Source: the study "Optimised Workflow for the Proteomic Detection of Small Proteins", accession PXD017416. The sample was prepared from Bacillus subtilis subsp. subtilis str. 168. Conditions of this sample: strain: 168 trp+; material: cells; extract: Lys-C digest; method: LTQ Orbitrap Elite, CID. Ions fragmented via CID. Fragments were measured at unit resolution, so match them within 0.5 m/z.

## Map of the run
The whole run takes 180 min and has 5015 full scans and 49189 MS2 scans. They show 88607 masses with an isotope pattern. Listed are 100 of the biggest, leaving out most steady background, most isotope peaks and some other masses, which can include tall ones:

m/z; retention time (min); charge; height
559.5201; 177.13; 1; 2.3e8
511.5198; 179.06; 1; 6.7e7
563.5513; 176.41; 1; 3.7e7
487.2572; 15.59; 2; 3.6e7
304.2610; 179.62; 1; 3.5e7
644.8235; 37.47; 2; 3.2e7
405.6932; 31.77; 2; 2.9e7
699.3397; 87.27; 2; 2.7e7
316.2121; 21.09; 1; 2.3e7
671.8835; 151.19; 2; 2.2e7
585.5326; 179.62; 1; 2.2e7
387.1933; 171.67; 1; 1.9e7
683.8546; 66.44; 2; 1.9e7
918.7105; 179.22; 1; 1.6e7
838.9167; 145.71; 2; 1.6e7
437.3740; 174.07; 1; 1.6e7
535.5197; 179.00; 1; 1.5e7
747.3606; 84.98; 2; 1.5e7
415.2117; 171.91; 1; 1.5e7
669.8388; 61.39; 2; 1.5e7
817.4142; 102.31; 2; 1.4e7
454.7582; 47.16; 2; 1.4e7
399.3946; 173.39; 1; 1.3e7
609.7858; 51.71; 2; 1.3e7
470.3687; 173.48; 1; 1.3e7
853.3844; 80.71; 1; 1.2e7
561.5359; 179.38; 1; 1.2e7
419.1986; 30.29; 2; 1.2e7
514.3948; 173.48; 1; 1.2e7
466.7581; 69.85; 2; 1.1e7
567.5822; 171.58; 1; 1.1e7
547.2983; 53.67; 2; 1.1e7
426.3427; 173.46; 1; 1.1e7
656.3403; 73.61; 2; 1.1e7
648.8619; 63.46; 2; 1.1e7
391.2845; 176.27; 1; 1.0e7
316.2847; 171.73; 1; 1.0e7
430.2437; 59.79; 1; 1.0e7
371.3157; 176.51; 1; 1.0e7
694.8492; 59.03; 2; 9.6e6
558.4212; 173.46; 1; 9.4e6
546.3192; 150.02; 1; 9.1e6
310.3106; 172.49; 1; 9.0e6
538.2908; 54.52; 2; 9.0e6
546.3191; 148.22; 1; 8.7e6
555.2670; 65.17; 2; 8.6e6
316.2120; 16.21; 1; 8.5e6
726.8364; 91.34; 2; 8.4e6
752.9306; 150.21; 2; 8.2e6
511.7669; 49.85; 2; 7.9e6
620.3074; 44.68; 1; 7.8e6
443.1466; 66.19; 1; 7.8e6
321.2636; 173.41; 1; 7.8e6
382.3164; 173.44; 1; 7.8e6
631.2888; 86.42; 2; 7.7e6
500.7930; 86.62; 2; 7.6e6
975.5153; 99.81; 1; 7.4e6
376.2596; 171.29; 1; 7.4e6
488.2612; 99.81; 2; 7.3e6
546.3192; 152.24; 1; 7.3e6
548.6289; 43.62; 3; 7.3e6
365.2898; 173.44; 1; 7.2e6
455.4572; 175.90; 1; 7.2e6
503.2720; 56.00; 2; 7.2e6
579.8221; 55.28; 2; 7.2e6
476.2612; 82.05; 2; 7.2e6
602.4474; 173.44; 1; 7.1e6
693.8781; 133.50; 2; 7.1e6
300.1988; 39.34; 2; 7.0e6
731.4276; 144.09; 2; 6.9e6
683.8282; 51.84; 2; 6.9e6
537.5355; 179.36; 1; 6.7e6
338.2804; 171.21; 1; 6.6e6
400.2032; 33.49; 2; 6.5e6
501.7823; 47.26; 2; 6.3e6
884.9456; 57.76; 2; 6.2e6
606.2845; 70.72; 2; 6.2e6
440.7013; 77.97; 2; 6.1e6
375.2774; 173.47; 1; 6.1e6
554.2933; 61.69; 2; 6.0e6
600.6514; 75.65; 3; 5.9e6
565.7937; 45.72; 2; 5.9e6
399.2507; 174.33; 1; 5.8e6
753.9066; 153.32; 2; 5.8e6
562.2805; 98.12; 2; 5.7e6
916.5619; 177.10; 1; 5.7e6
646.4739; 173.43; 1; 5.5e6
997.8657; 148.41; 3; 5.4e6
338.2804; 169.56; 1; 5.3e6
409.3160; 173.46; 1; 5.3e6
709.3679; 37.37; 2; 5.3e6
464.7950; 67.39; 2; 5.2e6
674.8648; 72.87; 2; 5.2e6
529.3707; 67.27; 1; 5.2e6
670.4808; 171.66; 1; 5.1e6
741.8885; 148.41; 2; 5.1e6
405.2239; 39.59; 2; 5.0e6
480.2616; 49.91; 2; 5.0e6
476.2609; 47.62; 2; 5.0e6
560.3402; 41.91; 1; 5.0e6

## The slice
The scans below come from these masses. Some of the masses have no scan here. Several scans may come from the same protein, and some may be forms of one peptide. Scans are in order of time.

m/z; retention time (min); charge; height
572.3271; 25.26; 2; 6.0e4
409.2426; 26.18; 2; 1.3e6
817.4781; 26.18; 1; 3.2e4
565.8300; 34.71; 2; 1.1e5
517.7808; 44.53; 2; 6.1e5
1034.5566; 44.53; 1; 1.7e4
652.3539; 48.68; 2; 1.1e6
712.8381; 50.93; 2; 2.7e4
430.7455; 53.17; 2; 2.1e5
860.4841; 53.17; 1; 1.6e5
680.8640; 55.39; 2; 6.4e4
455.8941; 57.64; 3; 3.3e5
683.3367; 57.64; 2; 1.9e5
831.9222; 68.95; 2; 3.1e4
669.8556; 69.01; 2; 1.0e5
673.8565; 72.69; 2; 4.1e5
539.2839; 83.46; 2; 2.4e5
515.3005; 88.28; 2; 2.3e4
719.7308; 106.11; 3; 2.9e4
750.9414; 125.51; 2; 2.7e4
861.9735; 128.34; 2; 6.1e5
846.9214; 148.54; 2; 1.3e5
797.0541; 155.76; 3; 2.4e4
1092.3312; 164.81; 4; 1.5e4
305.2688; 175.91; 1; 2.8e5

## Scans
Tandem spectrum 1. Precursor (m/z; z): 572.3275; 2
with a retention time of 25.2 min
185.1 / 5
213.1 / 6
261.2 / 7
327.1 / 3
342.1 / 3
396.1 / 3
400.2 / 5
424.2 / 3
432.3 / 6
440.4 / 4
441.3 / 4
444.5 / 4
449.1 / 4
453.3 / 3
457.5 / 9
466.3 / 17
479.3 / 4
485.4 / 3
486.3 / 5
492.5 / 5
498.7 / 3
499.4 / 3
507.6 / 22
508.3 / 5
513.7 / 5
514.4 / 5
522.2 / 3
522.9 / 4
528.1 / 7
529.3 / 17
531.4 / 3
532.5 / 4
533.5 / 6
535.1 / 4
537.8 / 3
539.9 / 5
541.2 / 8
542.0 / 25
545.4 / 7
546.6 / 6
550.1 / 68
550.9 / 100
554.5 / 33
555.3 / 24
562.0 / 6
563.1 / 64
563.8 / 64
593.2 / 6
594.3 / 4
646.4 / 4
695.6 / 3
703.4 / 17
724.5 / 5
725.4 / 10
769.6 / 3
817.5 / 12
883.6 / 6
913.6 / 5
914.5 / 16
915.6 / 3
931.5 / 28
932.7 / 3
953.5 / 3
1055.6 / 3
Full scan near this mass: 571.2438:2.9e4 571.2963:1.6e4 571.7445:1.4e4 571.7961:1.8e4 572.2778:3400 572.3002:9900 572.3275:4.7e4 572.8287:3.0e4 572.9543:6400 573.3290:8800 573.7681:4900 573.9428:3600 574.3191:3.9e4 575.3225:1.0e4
Hits:
- VLNNGTLK(carb)NK [90%]
Source protein: Pyruvate kinase (pyk, P80885)
Fragment ions:
* 185.1 = a2
* 261.2 = y2
* 424.2 = b4-NH3
* 432.3 = y3
* 441.3 = b4
* 457.5 = y8-H2O++
* 466.3 = y8++
* 522.9 = y9++
* 545.4 = y4
* 563.1 = p-H2O++
* 646.4 = y5
* 703.4 = y6
* 817.5 = y7
* 883.6 = b8
* 914.5 = y8-NH3
* 915.6 = y8-NH3 isotope
* 931.5 = y8
* 932.7 = y8 isotope

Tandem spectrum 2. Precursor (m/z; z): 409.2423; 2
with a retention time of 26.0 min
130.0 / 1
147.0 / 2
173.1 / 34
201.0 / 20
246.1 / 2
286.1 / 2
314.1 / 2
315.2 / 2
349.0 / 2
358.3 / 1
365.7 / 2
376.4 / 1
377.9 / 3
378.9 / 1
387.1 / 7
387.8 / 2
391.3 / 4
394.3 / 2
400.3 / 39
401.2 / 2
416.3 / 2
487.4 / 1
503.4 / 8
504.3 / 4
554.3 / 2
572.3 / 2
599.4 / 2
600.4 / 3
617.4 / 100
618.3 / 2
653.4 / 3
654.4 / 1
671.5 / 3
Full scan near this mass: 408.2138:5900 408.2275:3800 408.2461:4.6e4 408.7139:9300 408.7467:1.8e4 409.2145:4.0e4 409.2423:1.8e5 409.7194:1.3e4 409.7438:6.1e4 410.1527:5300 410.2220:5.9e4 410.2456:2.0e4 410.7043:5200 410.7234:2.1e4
Hits:
- SLNSGIVK [99%]
Source protein: Pyruvate kinase (pyk, P80885)
Fragment ions:
* 173.1 = a2
* 201.0 = b2
* 246.1 = y2
* 400.3 = p-H2O++
* 503.4 = y5
* 504.3 = y5 isotope
* 600.4 = y6-NH3
* 617.4 = y6
* 618.3 = y6 isotope
* 653.4 = b7-H2O
* 671.5 = b7

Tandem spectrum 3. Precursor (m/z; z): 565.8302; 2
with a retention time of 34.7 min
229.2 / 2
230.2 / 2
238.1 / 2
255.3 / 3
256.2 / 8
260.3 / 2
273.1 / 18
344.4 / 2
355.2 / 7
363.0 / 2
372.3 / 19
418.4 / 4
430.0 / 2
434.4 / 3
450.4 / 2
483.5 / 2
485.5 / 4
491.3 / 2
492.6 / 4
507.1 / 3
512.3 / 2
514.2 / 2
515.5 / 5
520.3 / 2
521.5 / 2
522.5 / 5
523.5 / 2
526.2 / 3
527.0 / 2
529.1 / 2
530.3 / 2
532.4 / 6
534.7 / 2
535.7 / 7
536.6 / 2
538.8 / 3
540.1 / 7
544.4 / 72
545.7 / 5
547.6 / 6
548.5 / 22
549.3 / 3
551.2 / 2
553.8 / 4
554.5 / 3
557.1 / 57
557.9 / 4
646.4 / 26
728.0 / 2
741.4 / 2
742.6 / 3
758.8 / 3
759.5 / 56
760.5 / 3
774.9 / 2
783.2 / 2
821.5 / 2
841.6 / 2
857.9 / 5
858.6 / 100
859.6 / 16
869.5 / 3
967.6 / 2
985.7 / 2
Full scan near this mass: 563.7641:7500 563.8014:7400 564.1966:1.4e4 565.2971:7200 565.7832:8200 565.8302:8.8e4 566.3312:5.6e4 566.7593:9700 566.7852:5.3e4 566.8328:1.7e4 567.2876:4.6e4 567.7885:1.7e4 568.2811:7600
Hits:
- (carb)-TKVLNNGTLK [50%]
- TK(carb)VLNNGTLK [40%]
Source protein: Pyruvate kinase (pyk, P80885)
Fragment ions under the best match:
* 255.3 = b2-H2O
* 256.2 = b2-NH3
* 260.3 = y2
* 273.1 = b2
* 355.2 = b3-NH3
* 372.3 = b3
* 418.4 = y4
* 430.0 = y8++
* 485.5 = b4
* 532.4 = y5
* 557.1 = p-H2O++
* 646.4 = y6
* 759.5 = y7
* 760.5 = y7 isotope
* 841.6 = y8-NH3
* 858.6 = y8
* 859.6 = y8 isotope
* 967.6 = b9-NH3

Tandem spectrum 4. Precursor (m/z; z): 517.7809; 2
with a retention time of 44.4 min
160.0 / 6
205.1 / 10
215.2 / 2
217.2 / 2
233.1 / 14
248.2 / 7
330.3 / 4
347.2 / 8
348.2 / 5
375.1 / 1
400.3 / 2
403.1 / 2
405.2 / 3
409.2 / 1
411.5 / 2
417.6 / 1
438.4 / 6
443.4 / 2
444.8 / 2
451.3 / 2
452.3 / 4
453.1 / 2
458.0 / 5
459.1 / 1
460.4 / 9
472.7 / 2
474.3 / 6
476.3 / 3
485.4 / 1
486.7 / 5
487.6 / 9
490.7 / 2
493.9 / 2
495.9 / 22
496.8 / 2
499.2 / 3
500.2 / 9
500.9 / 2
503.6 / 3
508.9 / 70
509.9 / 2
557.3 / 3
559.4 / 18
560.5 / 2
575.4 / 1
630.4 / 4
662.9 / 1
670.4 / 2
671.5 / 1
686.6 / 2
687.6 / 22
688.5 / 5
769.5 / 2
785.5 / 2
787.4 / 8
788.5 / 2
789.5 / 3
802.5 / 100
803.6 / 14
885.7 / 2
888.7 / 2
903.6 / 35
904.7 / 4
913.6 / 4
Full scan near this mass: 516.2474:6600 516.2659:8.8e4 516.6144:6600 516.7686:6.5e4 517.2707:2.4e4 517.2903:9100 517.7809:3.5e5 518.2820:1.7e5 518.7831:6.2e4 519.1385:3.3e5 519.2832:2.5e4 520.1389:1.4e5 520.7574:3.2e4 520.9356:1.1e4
Hits:
- MTDGAVLVTK [99%]
Source protein: Pyruvate kinase (pyk, P80885)
Fragment ions:
* 205.1 = a2
* 233.1 = b2
* 248.2 = y2
* 347.2 = y3
* 405.2 = b4
* 452.3 = y9++
* 460.4 = y4
* 476.3 = b5
* 508.9 = p-H2O++
* 557.3 = b6-H2O
* 559.4 = y5
* 560.5 = y5 isotope
* 630.4 = y6
* 687.6 = y7
* 769.5 = b8-H2O
* 787.4 = b8
* 788.5 = b8 isotope
* 802.5 = y8
* 803.6 = y8 isotope
* 885.7 = y9-H2O
* 903.6 = y9
* 904.7 = y9 isotope

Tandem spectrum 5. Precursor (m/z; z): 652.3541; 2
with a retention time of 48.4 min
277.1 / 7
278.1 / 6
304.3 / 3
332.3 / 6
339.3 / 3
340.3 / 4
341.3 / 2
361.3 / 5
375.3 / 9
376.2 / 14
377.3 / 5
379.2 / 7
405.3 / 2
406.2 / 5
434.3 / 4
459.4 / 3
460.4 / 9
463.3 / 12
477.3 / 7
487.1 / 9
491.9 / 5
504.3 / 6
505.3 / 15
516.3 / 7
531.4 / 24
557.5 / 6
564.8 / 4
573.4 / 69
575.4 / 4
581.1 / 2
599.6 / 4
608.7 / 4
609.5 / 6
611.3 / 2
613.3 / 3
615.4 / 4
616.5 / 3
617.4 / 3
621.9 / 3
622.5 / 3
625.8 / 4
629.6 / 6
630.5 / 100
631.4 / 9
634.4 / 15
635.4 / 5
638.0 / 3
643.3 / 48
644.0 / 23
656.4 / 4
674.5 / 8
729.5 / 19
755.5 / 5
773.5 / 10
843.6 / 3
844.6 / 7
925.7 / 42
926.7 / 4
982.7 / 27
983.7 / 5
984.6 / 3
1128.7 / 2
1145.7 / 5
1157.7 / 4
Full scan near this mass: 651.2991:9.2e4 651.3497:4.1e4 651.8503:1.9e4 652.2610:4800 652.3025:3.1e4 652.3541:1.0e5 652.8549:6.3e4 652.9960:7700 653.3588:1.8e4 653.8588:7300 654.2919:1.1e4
Hits:
- SAYGPVVVAQNAK [99%]
Source protein: Pyruvate kinase (pyk, P80885)
Fragment ions:
* 304.3 = b3-H2O
* 332.3 = y3
* 361.3 = b4-H2O
* 379.2 = b4
* 460.4 = y4
* 463.3 = y9++
* 491.9 = y10++
* 531.4 = y5
* 557.5 = b6-H2O
* 573.4 = y11++
* 575.4 = b6
* 613.3 = y6-NH3
* 630.5 = y6
* 631.4 = y6 isotope
* 643.3 = p-H2O++
* 656.4 = b7-H2O
* 674.5 = b7
* 729.5 = y7
* 755.5 = b8-H2O
* 773.5 = b8
* 844.6 = b9
* 925.7 = y9
* 926.7 = y9 isotope
* 982.7 = y10
* 983.7 = y10 isotope
* 1128.7 = y11-NH3
* 1145.7 = y11
* 1157.7 = b12

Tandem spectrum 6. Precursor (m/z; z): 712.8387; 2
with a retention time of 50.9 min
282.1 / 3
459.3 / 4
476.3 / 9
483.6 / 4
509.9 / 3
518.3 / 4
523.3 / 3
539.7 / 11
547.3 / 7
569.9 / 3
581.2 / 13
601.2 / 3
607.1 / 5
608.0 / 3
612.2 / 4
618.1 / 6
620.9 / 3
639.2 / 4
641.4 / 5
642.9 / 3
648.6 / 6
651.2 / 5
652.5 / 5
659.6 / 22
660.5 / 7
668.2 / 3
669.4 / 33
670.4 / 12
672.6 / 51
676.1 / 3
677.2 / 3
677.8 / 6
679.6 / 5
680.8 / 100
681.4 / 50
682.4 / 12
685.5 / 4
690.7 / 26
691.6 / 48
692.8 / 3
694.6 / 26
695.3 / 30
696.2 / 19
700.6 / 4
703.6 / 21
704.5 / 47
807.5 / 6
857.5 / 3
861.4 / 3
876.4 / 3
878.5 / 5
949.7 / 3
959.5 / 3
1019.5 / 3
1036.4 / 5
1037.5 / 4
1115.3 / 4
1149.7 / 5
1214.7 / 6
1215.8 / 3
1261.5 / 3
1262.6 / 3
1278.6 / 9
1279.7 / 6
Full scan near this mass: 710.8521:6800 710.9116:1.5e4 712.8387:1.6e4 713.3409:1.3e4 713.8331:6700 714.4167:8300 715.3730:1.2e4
Hits:
- (carb)-STDRDM(ox)IASLEK [35%]
Source protein: Pyruvate kinase (pyk, P80885), if the peptide is right
Fragment ions:
* 459.3 = y4-NH3
* 476.3 = y4
* 539.7 = y9++
* 547.3 = y5
* 601.2 = b5-NH3
* 618.1 = b5
* 703.6 = p-H2O++
* 807.5 = y7
* 861.4 = b7-NH3
* 878.5 = b7
* 1019.5 = b9-NH3
* 1036.4 = b9
* 1037.5 = b9 isotope
* 1149.7 = b10
* 1261.5 = b11-NH3
* 1262.6 = b11-NH3 isotope
* 1278.6 = b11
* 1279.7 = b11 isotope

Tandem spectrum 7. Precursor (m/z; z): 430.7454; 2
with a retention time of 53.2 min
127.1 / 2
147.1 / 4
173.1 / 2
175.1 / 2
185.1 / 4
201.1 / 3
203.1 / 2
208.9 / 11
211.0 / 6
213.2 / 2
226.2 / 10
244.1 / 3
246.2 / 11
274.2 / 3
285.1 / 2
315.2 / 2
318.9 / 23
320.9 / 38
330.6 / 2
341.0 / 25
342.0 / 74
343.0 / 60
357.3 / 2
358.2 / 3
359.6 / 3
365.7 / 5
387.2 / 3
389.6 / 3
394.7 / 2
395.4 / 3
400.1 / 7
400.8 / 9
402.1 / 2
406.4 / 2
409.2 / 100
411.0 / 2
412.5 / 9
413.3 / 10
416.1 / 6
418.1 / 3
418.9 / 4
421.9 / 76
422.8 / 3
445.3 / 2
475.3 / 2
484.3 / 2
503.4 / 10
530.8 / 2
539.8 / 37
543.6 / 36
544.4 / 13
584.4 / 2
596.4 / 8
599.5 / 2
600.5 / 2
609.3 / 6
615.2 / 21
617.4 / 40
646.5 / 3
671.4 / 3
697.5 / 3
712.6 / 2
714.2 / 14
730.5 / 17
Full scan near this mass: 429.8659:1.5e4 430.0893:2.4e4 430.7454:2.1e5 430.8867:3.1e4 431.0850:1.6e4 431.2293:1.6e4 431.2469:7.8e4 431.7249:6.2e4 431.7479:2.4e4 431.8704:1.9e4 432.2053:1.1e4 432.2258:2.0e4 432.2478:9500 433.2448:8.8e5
Relative to scan 2, this peptide measures about 43.01 Da heavier. Shared peaks include that scan's y2, y5 and y6. Moved by the same mass: scan 2's b2 to 244.1, b7 to 714.2.
Hits:
- (carb)-SLNSGIVK [85%]
Source protein: Pyruvate kinase (pyk, P80885)
Fragment ions:
* 147.1 = y1
* 208.9 = y4++
* 226.2 = b2-H2O
* 244.1 = b2
* 246.2 = y2
* 341.0 = b3-NH3
* 358.2 = b3
* 421.9 = p-H2O++
* 445.3 = b4
* 503.4 = y5
* 615.2 = b6
* 617.4 = y6
* 697.5 = b7-NH3
* 714.2 = b7
* 730.5 = y7

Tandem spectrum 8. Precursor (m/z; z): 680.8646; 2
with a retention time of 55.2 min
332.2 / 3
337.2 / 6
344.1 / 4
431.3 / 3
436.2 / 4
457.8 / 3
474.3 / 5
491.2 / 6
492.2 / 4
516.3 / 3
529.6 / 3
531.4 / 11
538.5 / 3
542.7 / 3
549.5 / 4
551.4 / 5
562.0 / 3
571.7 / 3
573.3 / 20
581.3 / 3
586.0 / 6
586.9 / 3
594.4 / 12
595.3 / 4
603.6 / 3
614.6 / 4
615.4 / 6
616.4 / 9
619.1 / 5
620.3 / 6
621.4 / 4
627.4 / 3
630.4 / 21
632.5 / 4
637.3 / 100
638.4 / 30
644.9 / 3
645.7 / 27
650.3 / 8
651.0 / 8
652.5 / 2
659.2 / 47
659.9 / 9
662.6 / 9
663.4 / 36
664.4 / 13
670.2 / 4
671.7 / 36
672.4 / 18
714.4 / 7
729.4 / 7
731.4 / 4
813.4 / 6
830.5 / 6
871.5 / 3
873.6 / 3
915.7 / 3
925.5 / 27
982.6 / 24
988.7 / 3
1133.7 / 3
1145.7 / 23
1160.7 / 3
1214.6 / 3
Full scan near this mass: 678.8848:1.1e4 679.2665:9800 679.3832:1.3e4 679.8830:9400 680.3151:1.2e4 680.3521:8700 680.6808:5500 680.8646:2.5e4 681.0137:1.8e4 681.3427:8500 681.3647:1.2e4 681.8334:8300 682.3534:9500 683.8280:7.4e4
Against scan 5, the neutral mass is about 57.02 Da heavier. Recurring here: that scan's y3, y5, y6, y7, y9, y10, y11 and y11++. Moved by the same mass: that scan's b4 to 436.2, b7 to 731.4, b8 to 830.5, b12 to 1214.6.
Hits:
- (cam)-SAYGPVVVAQNAK [50%]
Source protein: Pyruvate kinase (pyk, P80885), if the peptide is right
Fragment ions:
* 332.2 = y3
* 436.2 = b4
* 531.4 = y5
* 573.3 = y11++
* 630.4 = y6
* 671.7 = p-H2O++
* 729.4 = y7
* 731.4 = b7
* 830.5 = b8
* 925.5 = y9
* 982.6 = y10
* 1145.7 = y11
* 1214.6 = b12

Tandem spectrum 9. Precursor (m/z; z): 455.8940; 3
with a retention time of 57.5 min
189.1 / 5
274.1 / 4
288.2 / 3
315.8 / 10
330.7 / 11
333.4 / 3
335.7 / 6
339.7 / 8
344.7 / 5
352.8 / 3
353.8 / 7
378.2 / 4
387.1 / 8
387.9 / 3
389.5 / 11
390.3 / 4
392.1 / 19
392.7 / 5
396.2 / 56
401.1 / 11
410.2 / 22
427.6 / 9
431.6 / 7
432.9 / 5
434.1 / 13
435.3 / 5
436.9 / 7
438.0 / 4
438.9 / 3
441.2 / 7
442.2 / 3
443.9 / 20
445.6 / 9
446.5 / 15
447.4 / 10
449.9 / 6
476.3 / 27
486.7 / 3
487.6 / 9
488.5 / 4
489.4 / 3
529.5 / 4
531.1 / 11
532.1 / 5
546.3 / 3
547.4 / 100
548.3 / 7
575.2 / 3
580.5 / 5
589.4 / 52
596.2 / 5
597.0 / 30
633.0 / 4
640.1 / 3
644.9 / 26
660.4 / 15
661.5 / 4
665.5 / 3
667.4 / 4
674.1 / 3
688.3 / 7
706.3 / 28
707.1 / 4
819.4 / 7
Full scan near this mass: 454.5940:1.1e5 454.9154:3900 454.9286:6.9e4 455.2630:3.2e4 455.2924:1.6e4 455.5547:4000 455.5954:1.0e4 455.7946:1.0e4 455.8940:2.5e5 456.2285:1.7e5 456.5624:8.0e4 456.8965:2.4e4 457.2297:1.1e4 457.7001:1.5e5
Hits:
- STDRDMIASLEK [99%]
Source protein: Pyruvate kinase (pyk, P80885)
Fragment ions:
* 189.1 = b2
* 330.7 = y6++
* 353.8 = b6++
* 396.2 = y7++
* 410.2 = b7++
* 476.3 = y4
* 547.4 = y5
* 548.3 = y5 isotope
* 575.2 = b5
* 589.4 = y10++
* 640.1 = y11++
* 660.4 = y6
* 661.5 = y6 isotope
* 706.3 = b6
* 707.1 = b6 isotope
* 819.4 = b7

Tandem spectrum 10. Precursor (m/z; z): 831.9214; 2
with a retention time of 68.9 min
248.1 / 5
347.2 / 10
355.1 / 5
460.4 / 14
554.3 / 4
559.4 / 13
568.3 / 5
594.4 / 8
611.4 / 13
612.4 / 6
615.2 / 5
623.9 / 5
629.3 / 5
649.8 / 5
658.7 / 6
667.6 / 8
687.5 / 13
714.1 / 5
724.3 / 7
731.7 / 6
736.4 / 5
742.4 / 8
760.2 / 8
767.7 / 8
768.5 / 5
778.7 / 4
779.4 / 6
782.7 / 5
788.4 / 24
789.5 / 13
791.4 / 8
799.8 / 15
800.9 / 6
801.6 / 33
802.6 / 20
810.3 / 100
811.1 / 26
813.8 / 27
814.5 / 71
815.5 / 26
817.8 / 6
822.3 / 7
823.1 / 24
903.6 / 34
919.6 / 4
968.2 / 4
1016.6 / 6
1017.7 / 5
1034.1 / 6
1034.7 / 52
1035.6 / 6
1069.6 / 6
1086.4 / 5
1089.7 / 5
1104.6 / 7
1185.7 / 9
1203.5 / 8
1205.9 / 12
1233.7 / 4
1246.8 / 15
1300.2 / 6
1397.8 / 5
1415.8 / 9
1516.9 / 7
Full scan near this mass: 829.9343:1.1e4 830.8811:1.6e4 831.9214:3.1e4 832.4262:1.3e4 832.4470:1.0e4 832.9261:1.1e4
Relative to scan 4, this peptide measures about 628.28 Da heavier. The peaks in common include scan 4's y2, y3, y4, y5, y7, y8 and y9. Shifted by that mass: that scan's b5 to 1104.6 (b10 here), b8 to 1415.8 (b13 here).
Hits:
- EAEQK(carb)MTDGAVLVTK [90%]
Source protein: Pyruvate kinase (pyk, P80885)
Fragment ions:
* 248.1 = y2
* 347.2 = y3
* 460.4 = y4
* 559.4 = y5
* 594.4 = y11-H2O++
* 611.4 = b5-H2O
* 629.3 = b5
* 667.6 = y12++
* 687.5 = y7
* 742.4 = b6-H2O
* 767.7 = y14++
* 802.6 = y8
* 823.1 = p-H2O++
* 903.6 = y9
* 1034.7 = y10
* 1035.6 = y10 isotope
* 1104.6 = b10
* 1185.7 = b11-H2O
* 1203.5 = b11
* 1205.9 = y11
* 1397.8 = b13-H2O
* 1415.8 = b13

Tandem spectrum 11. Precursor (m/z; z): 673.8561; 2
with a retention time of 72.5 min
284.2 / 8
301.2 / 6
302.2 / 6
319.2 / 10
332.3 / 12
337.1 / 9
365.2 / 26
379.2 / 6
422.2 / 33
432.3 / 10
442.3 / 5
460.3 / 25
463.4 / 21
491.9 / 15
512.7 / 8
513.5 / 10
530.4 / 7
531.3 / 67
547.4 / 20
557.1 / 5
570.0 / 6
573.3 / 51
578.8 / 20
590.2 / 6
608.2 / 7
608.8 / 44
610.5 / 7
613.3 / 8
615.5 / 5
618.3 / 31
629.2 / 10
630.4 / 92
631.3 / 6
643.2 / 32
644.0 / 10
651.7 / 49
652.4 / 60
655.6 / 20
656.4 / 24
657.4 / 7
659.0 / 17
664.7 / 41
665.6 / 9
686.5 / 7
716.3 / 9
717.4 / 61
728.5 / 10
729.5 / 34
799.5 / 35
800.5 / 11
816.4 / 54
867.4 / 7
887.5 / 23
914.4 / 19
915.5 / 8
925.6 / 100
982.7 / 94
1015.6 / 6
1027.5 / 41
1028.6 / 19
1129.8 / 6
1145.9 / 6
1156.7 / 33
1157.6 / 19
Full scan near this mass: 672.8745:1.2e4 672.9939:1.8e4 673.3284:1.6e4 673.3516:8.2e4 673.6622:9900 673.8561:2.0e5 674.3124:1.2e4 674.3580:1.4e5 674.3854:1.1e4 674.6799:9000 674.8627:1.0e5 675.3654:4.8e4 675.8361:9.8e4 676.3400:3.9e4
Against scan 5, the neutral mass is about 43.00 Da heavier. The peaks in common include scan 5's y5, y6, y7, y9, y9++, y10, y10++ and y11++. Moved by the same mass: that scan's b4 to 422.2, b6 to 618.3, b7 to 717.4, b8 to 816.4, b9 to 887.5.
Hits:
- (carb)-SAYGPVVVAQNAK [85%]
Source protein: Pyruvate kinase (pyk, P80885)
Fragment ions:
* 332.3 = y3
* 337.1 = a3
* 365.2 = b3
* 422.2 = b4
* 442.3 = y4-H2O
* 460.3 = y4
* 463.4 = y9++
* 491.9 = y10++
* 531.3 = y5
* 573.3 = y11++
* 608.8 = y12++
* 613.3 = y6-NH3
* 618.3 = b6
* 630.4 = y6
* 631.3 = y6 isotope
* 664.7 = p-H2O++
* 717.4 = b7
* 729.5 = y7
* 816.4 = b8
* 887.5 = b9
* 925.6 = y9
* 982.7 = y10
* 1015.6 = b10
* 1129.8 = b11

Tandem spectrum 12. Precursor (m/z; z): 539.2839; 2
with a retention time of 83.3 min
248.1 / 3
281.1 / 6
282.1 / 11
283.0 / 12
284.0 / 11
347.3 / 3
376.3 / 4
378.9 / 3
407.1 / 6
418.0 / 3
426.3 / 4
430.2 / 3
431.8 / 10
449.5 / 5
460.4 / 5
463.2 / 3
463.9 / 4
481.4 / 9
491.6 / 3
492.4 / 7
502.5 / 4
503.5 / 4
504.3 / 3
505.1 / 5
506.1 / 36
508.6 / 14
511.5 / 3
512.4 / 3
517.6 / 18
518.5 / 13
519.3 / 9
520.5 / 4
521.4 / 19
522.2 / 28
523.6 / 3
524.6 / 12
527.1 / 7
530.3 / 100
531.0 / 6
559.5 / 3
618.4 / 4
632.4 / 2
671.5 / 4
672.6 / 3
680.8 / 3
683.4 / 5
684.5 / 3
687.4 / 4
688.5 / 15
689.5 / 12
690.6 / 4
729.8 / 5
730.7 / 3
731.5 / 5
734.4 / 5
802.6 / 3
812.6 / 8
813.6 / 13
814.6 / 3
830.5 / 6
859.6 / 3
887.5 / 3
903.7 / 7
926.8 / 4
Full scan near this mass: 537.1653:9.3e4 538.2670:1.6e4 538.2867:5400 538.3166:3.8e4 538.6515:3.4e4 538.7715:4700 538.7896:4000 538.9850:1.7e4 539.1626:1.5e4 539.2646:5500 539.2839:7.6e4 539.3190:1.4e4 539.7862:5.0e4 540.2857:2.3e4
Compared with scan 4, this peptide measures about 43.01 Da heavier. Shared peaks include that scan's y3, y4, y5 and y7. Shifted by that mass: scan 4's b5 to 519.3, b8 to 830.5.
Hits:
- (carb)-MTDGAVLVTK [70%]
Source protein: Pyruvate kinase (pyk, P80885), if the peptide is right
Fragment ions:
* 347.3 = y3
* 430.2 = b4-H2O
* 460.4 = y4
* 519.3 = b5
* 530.3 = p-H2O++
* 559.5 = y5
* 618.4 = b6
* 687.4 = y7
* 731.5 = b7
* 830.5 = b8

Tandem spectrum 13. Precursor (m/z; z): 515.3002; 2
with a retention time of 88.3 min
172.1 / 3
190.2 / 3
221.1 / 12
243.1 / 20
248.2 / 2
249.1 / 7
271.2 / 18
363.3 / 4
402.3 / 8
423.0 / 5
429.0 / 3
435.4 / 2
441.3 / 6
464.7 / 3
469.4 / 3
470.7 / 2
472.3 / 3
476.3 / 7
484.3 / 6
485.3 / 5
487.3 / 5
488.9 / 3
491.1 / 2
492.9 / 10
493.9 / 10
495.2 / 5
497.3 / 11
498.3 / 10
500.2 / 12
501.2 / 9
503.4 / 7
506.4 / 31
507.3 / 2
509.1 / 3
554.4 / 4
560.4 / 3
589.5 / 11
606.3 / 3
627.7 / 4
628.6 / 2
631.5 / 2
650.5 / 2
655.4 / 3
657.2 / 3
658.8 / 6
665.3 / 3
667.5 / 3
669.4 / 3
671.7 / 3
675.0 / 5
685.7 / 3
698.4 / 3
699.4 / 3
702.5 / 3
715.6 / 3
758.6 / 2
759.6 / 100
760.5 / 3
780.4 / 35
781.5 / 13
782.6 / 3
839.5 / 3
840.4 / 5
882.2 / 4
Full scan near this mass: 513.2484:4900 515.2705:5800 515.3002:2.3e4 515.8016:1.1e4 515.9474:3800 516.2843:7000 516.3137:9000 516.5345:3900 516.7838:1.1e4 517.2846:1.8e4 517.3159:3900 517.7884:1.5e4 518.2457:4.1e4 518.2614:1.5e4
Hits:
- (cam)-NVGILLDTK [90%]
Source protein: Pyruvate kinase (pyk, P80885)
Fragment ions:
* 172.1 = b1
* 243.1 = a2
* 248.2 = y2
* 271.2 = b2
* 363.3 = y3
* 441.3 = b4
* 476.3 = y4
* 506.4 = p-H2O++
* 554.4 = b5
* 589.5 = y5
* 667.5 = b6
* 702.5 = y6
* 759.6 = y7
* 760.5 = y7 isotope

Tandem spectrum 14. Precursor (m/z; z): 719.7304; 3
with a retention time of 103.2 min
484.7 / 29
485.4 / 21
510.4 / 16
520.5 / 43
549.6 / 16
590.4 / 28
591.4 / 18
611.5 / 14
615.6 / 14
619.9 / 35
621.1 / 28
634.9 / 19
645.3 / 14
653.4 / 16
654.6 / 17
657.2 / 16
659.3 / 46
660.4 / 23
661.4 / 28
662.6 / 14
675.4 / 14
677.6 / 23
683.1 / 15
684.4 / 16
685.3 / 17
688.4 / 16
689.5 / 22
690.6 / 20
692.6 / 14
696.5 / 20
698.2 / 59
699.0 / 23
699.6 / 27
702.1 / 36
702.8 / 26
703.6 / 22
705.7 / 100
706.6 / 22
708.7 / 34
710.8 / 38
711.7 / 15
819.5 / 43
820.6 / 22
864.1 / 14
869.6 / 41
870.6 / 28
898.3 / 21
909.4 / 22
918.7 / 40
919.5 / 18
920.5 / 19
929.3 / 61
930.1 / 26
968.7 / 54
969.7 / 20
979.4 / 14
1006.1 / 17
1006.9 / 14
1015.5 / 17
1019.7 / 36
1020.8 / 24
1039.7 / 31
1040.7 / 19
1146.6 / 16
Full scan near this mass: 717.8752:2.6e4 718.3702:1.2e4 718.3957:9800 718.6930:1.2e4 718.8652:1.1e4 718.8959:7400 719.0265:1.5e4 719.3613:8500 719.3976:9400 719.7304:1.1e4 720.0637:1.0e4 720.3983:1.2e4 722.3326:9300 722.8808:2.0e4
Hits:
- (carb)-YRPQAPIVAVTVNDSISRK [60%]
Source protein: Pyruvate kinase (pyk, P80885), if the peptide is right
Fragment ions:
* 510.4 = y9++
* 520.5 = b9++
* 590.4 = y5
* 659.3 = b5
* 660.4 = b5 isotope
* 819.5 = y7
* 820.6 = y7 isotope
* 869.6 = b7
* 870.6 = b7 isotope
* 898.3 = y17++
* 918.7 = y8
* 919.5 = y8 isotope
* 968.7 = b8
* 969.7 = b8 isotope
* 1006.1 = b18++
* 1019.7 = y9
* 1020.8 = y9 isotope
* 1039.7 = b9
* 1040.7 = b9 isotope

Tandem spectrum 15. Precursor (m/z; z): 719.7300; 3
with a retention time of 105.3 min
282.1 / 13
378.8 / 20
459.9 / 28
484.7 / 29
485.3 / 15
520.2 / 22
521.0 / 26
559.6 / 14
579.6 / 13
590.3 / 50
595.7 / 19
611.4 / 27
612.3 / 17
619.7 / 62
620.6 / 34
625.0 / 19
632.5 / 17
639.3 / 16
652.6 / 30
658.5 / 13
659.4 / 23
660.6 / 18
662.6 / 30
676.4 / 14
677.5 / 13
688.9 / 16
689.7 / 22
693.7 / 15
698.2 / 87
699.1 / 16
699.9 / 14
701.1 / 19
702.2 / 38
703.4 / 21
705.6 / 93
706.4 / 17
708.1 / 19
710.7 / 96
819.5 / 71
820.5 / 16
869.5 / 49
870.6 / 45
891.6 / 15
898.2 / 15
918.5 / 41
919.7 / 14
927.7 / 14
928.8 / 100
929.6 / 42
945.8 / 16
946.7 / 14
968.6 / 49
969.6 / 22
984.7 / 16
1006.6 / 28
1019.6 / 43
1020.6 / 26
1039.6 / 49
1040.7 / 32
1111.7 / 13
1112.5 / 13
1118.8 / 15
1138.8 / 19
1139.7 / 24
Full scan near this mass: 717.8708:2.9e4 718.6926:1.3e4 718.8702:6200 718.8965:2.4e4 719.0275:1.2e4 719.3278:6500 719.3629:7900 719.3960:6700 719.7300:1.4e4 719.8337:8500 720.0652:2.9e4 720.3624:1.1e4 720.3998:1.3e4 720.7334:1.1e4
Hits:
- (carb)-YRPQAPIVAVTVNDSISRK [65%]
Source protein: Pyruvate kinase (pyk, P80885), if the peptide is right
Fragment ions:
* 378.8 = b6++
* 459.9 = y8++
* 590.3 = y5
* 595.7 = y11++
* 611.4 = b11-H2O++
* 659.4 = b5
* 705.6 = y6
* 706.4 = y6 isotope
* 819.5 = y7
* 820.5 = y7 isotope
* 869.5 = b7
* 898.2 = y17++
* 918.5 = y8
* 919.7 = y8 isotope
* 968.6 = b8
* 969.6 = b8 isotope
* 1019.6 = y9
* 1020.6 = y9 isotope
* 1039.6 = b9
* 1040.7 = b9 isotope
* 1118.8 = y10
* 1138.8 = b10

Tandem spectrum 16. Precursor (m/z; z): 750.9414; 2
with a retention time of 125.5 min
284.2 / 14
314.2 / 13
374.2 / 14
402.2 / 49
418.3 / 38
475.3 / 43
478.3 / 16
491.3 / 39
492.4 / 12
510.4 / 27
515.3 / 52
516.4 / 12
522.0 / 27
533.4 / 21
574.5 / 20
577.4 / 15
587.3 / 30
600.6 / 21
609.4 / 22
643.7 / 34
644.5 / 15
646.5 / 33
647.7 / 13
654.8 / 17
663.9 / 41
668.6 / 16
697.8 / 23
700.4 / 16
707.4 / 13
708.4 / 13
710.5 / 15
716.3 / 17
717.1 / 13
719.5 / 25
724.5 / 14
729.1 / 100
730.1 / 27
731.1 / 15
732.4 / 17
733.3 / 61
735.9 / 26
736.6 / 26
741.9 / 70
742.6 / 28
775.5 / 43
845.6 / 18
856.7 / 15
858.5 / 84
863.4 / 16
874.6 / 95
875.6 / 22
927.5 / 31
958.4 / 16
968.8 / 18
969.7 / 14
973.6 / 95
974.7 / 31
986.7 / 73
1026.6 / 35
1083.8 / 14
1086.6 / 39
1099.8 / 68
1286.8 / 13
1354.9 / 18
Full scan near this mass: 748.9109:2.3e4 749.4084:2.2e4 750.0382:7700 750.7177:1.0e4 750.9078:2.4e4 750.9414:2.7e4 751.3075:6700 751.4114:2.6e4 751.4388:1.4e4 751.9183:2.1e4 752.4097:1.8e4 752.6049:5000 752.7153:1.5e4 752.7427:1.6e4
Hits:
- (carb)-EIKTKVLNNGTLK [30%]
- EIK(carb)TKVLNNGTLK [15%]
- EIKTK(carb)VLNNGTLK [5%]
Source protein: Pyruvate kinase (pyk, P80885), if the peptide is right
Fragment ions under the best match:
* 418.3 = y4
* 515.3 = b4
* 516.4 = b4 isotope
* 646.5 = y6
* 647.7 = y6 isotope
* 724.5 = b6-H2O
* 741.9 = p-H2O++
* 858.5 = y8
* 968.8 = y9-H2O
* 986.7 = y9
* 1083.8 = b9
* 1354.9 = b12

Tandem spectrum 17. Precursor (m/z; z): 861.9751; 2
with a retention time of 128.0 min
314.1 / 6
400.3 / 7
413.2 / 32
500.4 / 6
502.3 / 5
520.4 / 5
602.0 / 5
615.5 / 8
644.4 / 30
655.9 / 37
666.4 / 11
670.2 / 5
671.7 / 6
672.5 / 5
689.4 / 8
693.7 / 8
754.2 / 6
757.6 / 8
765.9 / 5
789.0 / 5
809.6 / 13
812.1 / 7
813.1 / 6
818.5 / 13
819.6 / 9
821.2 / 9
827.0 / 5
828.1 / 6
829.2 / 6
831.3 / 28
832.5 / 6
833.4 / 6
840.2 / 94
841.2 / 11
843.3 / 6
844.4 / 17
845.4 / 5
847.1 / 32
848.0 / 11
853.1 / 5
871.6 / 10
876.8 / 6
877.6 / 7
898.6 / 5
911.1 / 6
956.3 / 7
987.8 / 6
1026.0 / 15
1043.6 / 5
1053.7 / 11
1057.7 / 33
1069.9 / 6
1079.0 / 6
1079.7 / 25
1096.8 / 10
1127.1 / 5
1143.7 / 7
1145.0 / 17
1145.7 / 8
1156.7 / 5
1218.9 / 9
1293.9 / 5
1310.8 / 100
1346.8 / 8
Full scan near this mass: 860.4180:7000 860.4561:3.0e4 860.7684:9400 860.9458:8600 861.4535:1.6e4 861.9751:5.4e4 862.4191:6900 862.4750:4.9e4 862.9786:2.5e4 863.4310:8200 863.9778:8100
Hits:
- (carb)-GVNVPGVSVNLPGITEK [85%]
Source protein: Pyruvate kinase (pyk, P80885)
Fragment ions:
* 314.1 = b3
* 413.2 = b4
* 644.4 = y6
* 655.9 = y13++
* 666.4 = b7
* 757.6 = y7
* 812.1 = y16++
* 853.1 = p-H2O++
* 871.6 = y8
* 1057.7 = y10
* 1079.7 = b11
* 1156.7 = y11
* 1293.9 = y13-NH3
* 1310.8 = y13
* 1346.8 = b14

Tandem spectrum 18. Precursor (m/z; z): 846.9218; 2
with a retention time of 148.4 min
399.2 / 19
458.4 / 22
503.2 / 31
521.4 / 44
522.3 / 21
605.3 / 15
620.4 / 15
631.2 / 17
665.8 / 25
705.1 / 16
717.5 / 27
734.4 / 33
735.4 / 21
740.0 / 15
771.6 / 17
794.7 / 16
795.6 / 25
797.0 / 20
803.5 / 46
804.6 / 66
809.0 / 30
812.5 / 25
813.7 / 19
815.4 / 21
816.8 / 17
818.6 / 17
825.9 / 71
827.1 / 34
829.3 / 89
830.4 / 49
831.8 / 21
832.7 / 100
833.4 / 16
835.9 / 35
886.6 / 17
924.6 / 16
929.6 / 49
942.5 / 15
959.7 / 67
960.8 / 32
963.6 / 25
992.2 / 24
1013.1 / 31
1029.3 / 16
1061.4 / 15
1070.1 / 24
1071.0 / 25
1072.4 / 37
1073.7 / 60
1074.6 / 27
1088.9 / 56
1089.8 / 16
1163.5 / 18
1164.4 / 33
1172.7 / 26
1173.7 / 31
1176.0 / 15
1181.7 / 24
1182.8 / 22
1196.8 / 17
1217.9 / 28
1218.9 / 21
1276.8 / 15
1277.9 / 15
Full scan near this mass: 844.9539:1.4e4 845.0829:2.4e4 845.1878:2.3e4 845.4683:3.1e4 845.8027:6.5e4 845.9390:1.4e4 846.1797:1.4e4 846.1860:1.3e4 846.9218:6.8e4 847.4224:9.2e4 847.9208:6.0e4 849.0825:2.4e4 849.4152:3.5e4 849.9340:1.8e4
Hits:
- (carb)-ELIISMDEVVGTTDK [40%]
Source protein: Pyruvate kinase (pyk, P80885), if the peptide is right
Fragment ions:
* 399.2 = b3
* 521.4 = y5
* 522.3 = y5 isotope
* 620.4 = y6
* 963.6 = y9
* 1073.7 = b9
* 1074.6 = b9 isotope
* 1172.7 = b10
* 1181.7 = y11
* 1182.8 = y11 isotope

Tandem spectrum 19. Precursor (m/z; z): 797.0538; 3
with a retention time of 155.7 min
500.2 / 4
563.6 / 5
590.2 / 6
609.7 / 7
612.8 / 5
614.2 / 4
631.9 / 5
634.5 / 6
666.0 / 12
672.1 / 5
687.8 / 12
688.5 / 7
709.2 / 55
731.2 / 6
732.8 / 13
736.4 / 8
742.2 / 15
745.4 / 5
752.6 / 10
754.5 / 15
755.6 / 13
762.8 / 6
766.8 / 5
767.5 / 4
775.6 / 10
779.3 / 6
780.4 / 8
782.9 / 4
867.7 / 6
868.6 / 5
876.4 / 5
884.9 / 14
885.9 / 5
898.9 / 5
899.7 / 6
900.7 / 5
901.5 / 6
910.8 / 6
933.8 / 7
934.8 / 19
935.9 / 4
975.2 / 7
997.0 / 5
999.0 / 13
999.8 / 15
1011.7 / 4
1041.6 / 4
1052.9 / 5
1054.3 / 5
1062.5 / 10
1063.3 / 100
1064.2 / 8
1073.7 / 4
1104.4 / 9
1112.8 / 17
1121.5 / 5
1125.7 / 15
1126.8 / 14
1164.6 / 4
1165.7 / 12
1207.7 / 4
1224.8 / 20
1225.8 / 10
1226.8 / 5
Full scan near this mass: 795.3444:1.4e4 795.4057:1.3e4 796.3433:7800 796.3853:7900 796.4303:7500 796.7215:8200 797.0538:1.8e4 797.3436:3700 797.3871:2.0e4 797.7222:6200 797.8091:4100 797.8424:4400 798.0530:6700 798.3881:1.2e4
Hits:
- IENQEGVDNIDAILEVSDGLM(ox)V [45%]
Source protein: Pyruvate kinase (pyk, P80885), if the peptide is right
Fragment ions:
* 736.4 = y7
* 1063.3 = b20++
* 1112.8 = b10

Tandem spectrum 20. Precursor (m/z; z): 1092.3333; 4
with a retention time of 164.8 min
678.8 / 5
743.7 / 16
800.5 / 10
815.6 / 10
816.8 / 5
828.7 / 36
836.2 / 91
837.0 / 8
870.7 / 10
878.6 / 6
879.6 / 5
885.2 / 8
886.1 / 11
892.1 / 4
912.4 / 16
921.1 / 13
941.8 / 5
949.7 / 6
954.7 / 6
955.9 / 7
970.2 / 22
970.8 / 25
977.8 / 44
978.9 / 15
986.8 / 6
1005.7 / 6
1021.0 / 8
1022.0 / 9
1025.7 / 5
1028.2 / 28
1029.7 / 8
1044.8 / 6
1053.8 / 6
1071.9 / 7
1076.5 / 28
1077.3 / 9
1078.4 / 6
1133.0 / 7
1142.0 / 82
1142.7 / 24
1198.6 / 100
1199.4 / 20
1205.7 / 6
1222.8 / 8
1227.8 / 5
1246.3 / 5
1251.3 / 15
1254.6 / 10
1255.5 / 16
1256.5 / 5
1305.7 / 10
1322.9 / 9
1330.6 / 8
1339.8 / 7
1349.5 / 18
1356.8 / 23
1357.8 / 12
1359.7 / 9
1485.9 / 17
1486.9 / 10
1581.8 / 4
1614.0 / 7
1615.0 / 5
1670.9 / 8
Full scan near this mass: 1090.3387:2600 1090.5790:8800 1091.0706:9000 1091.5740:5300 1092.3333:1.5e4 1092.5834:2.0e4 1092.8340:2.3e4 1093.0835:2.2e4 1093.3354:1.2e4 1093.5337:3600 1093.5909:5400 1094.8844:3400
Hits:
- (carb)-ISVTYEGLVHDVEQGSTILLDDGLIGLEVLDVDAAKREIK [25%]
Source protein: Pyruvate kinase (pyk, P80885), if the peptide is right
Fragment ions:
* 743.7 = y13++ or b13++
* 815.6 = y7
* 816.8 = y7 isotope
* 828.7 = y15++
* 836.2 = b15++
* 870.7 = y24+++ or b16-H2O++
* 878.6 = a8
* 885.2 = y16++
* 941.8 = y17++
* 970.2 = y18++
* 986.8 = b18++
* 1005.7 = b9
* 1029.7 = y9
* 1142.0 = y21++
* 1142.7 = b10
* 1198.6 = y22++
* 1305.7 = y24++
* 1356.8 = b12 or y12
* 1485.9 = y13
* 1486.9 = y13 isotope
* 1614.0 = b14
* 1615.0 = b14 isotope
* 1670.9 = b15

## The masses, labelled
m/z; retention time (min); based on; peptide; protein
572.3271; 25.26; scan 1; VLNNGTLK(carb)NK; pyk
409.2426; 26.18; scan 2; SLNSGIVK; pyk
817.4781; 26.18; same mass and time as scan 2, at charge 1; SLNSGIVK; pyk
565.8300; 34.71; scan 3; (carb)-TKVLNNGTLK (site uncertain); pyk
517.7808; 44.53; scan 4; MTDGAVLVTK; pyk
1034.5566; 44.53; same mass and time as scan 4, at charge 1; MTDGAVLVTK; pyk
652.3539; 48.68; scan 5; SAYGPVVVAQNAK; pyk
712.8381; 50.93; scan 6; (carb)-STDRDM(ox)IASLEK (only a guess); pyk, if the peptide is right
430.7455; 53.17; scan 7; (carb)-SLNSGIVK; pyk
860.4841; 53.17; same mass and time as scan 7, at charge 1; (carb)-SLNSGIVK; pyk
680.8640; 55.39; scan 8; (cam)-SAYGPVVVAQNAK (uncertain); pyk, if the peptide is right
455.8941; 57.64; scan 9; STDRDMIASLEK; pyk
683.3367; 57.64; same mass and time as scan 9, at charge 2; STDRDMIASLEK; pyk
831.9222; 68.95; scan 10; EAEQK(carb)MTDGAVLVTK; pyk
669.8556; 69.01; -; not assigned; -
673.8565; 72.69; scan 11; (carb)-SAYGPVVVAQNAK; pyk
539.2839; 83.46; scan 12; (carb)-MTDGAVLVTK (uncertain); pyk, if the peptide is right
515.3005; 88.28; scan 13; (cam)-NVGILLDTK; pyk
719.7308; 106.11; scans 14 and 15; (carb)-YRPQAPIVAVTVNDSISRK (uncertain); pyk, if the peptide is right
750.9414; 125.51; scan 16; (carb)-EIKTKVLNNGTLK (only a guess); pyk, if the peptide is right
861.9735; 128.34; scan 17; (carb)-GVNVPGVSVNLPGITEK; pyk
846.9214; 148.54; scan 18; (carb)-ELIISMDEVVGTTDK (only a guess); pyk, if the peptide is right
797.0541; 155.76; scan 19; IENQEGVDNIDAILEVSDGLM(ox)V (only a guess); pyk, if the peptide is right
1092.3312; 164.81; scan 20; (carb)-ISVTYEGLVHDVEQGSTILLDDGLIGLEVLDVDAAKREIK (only a guess); pyk, if the peptide is right
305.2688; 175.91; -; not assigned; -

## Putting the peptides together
- Scans 1, 2, 3, 4, 5, 7, 9, 10, 11, 13 and 17: 9 peptides of Pyruvate kinase (pyk, P80885). These scans cover residues 60-68, 144-155, 157-173, 439-446 and 486-525 of its 585 residues. Scans 6, 8, 12, 14, 15, 16, 18, 19 and 20 may belong here too.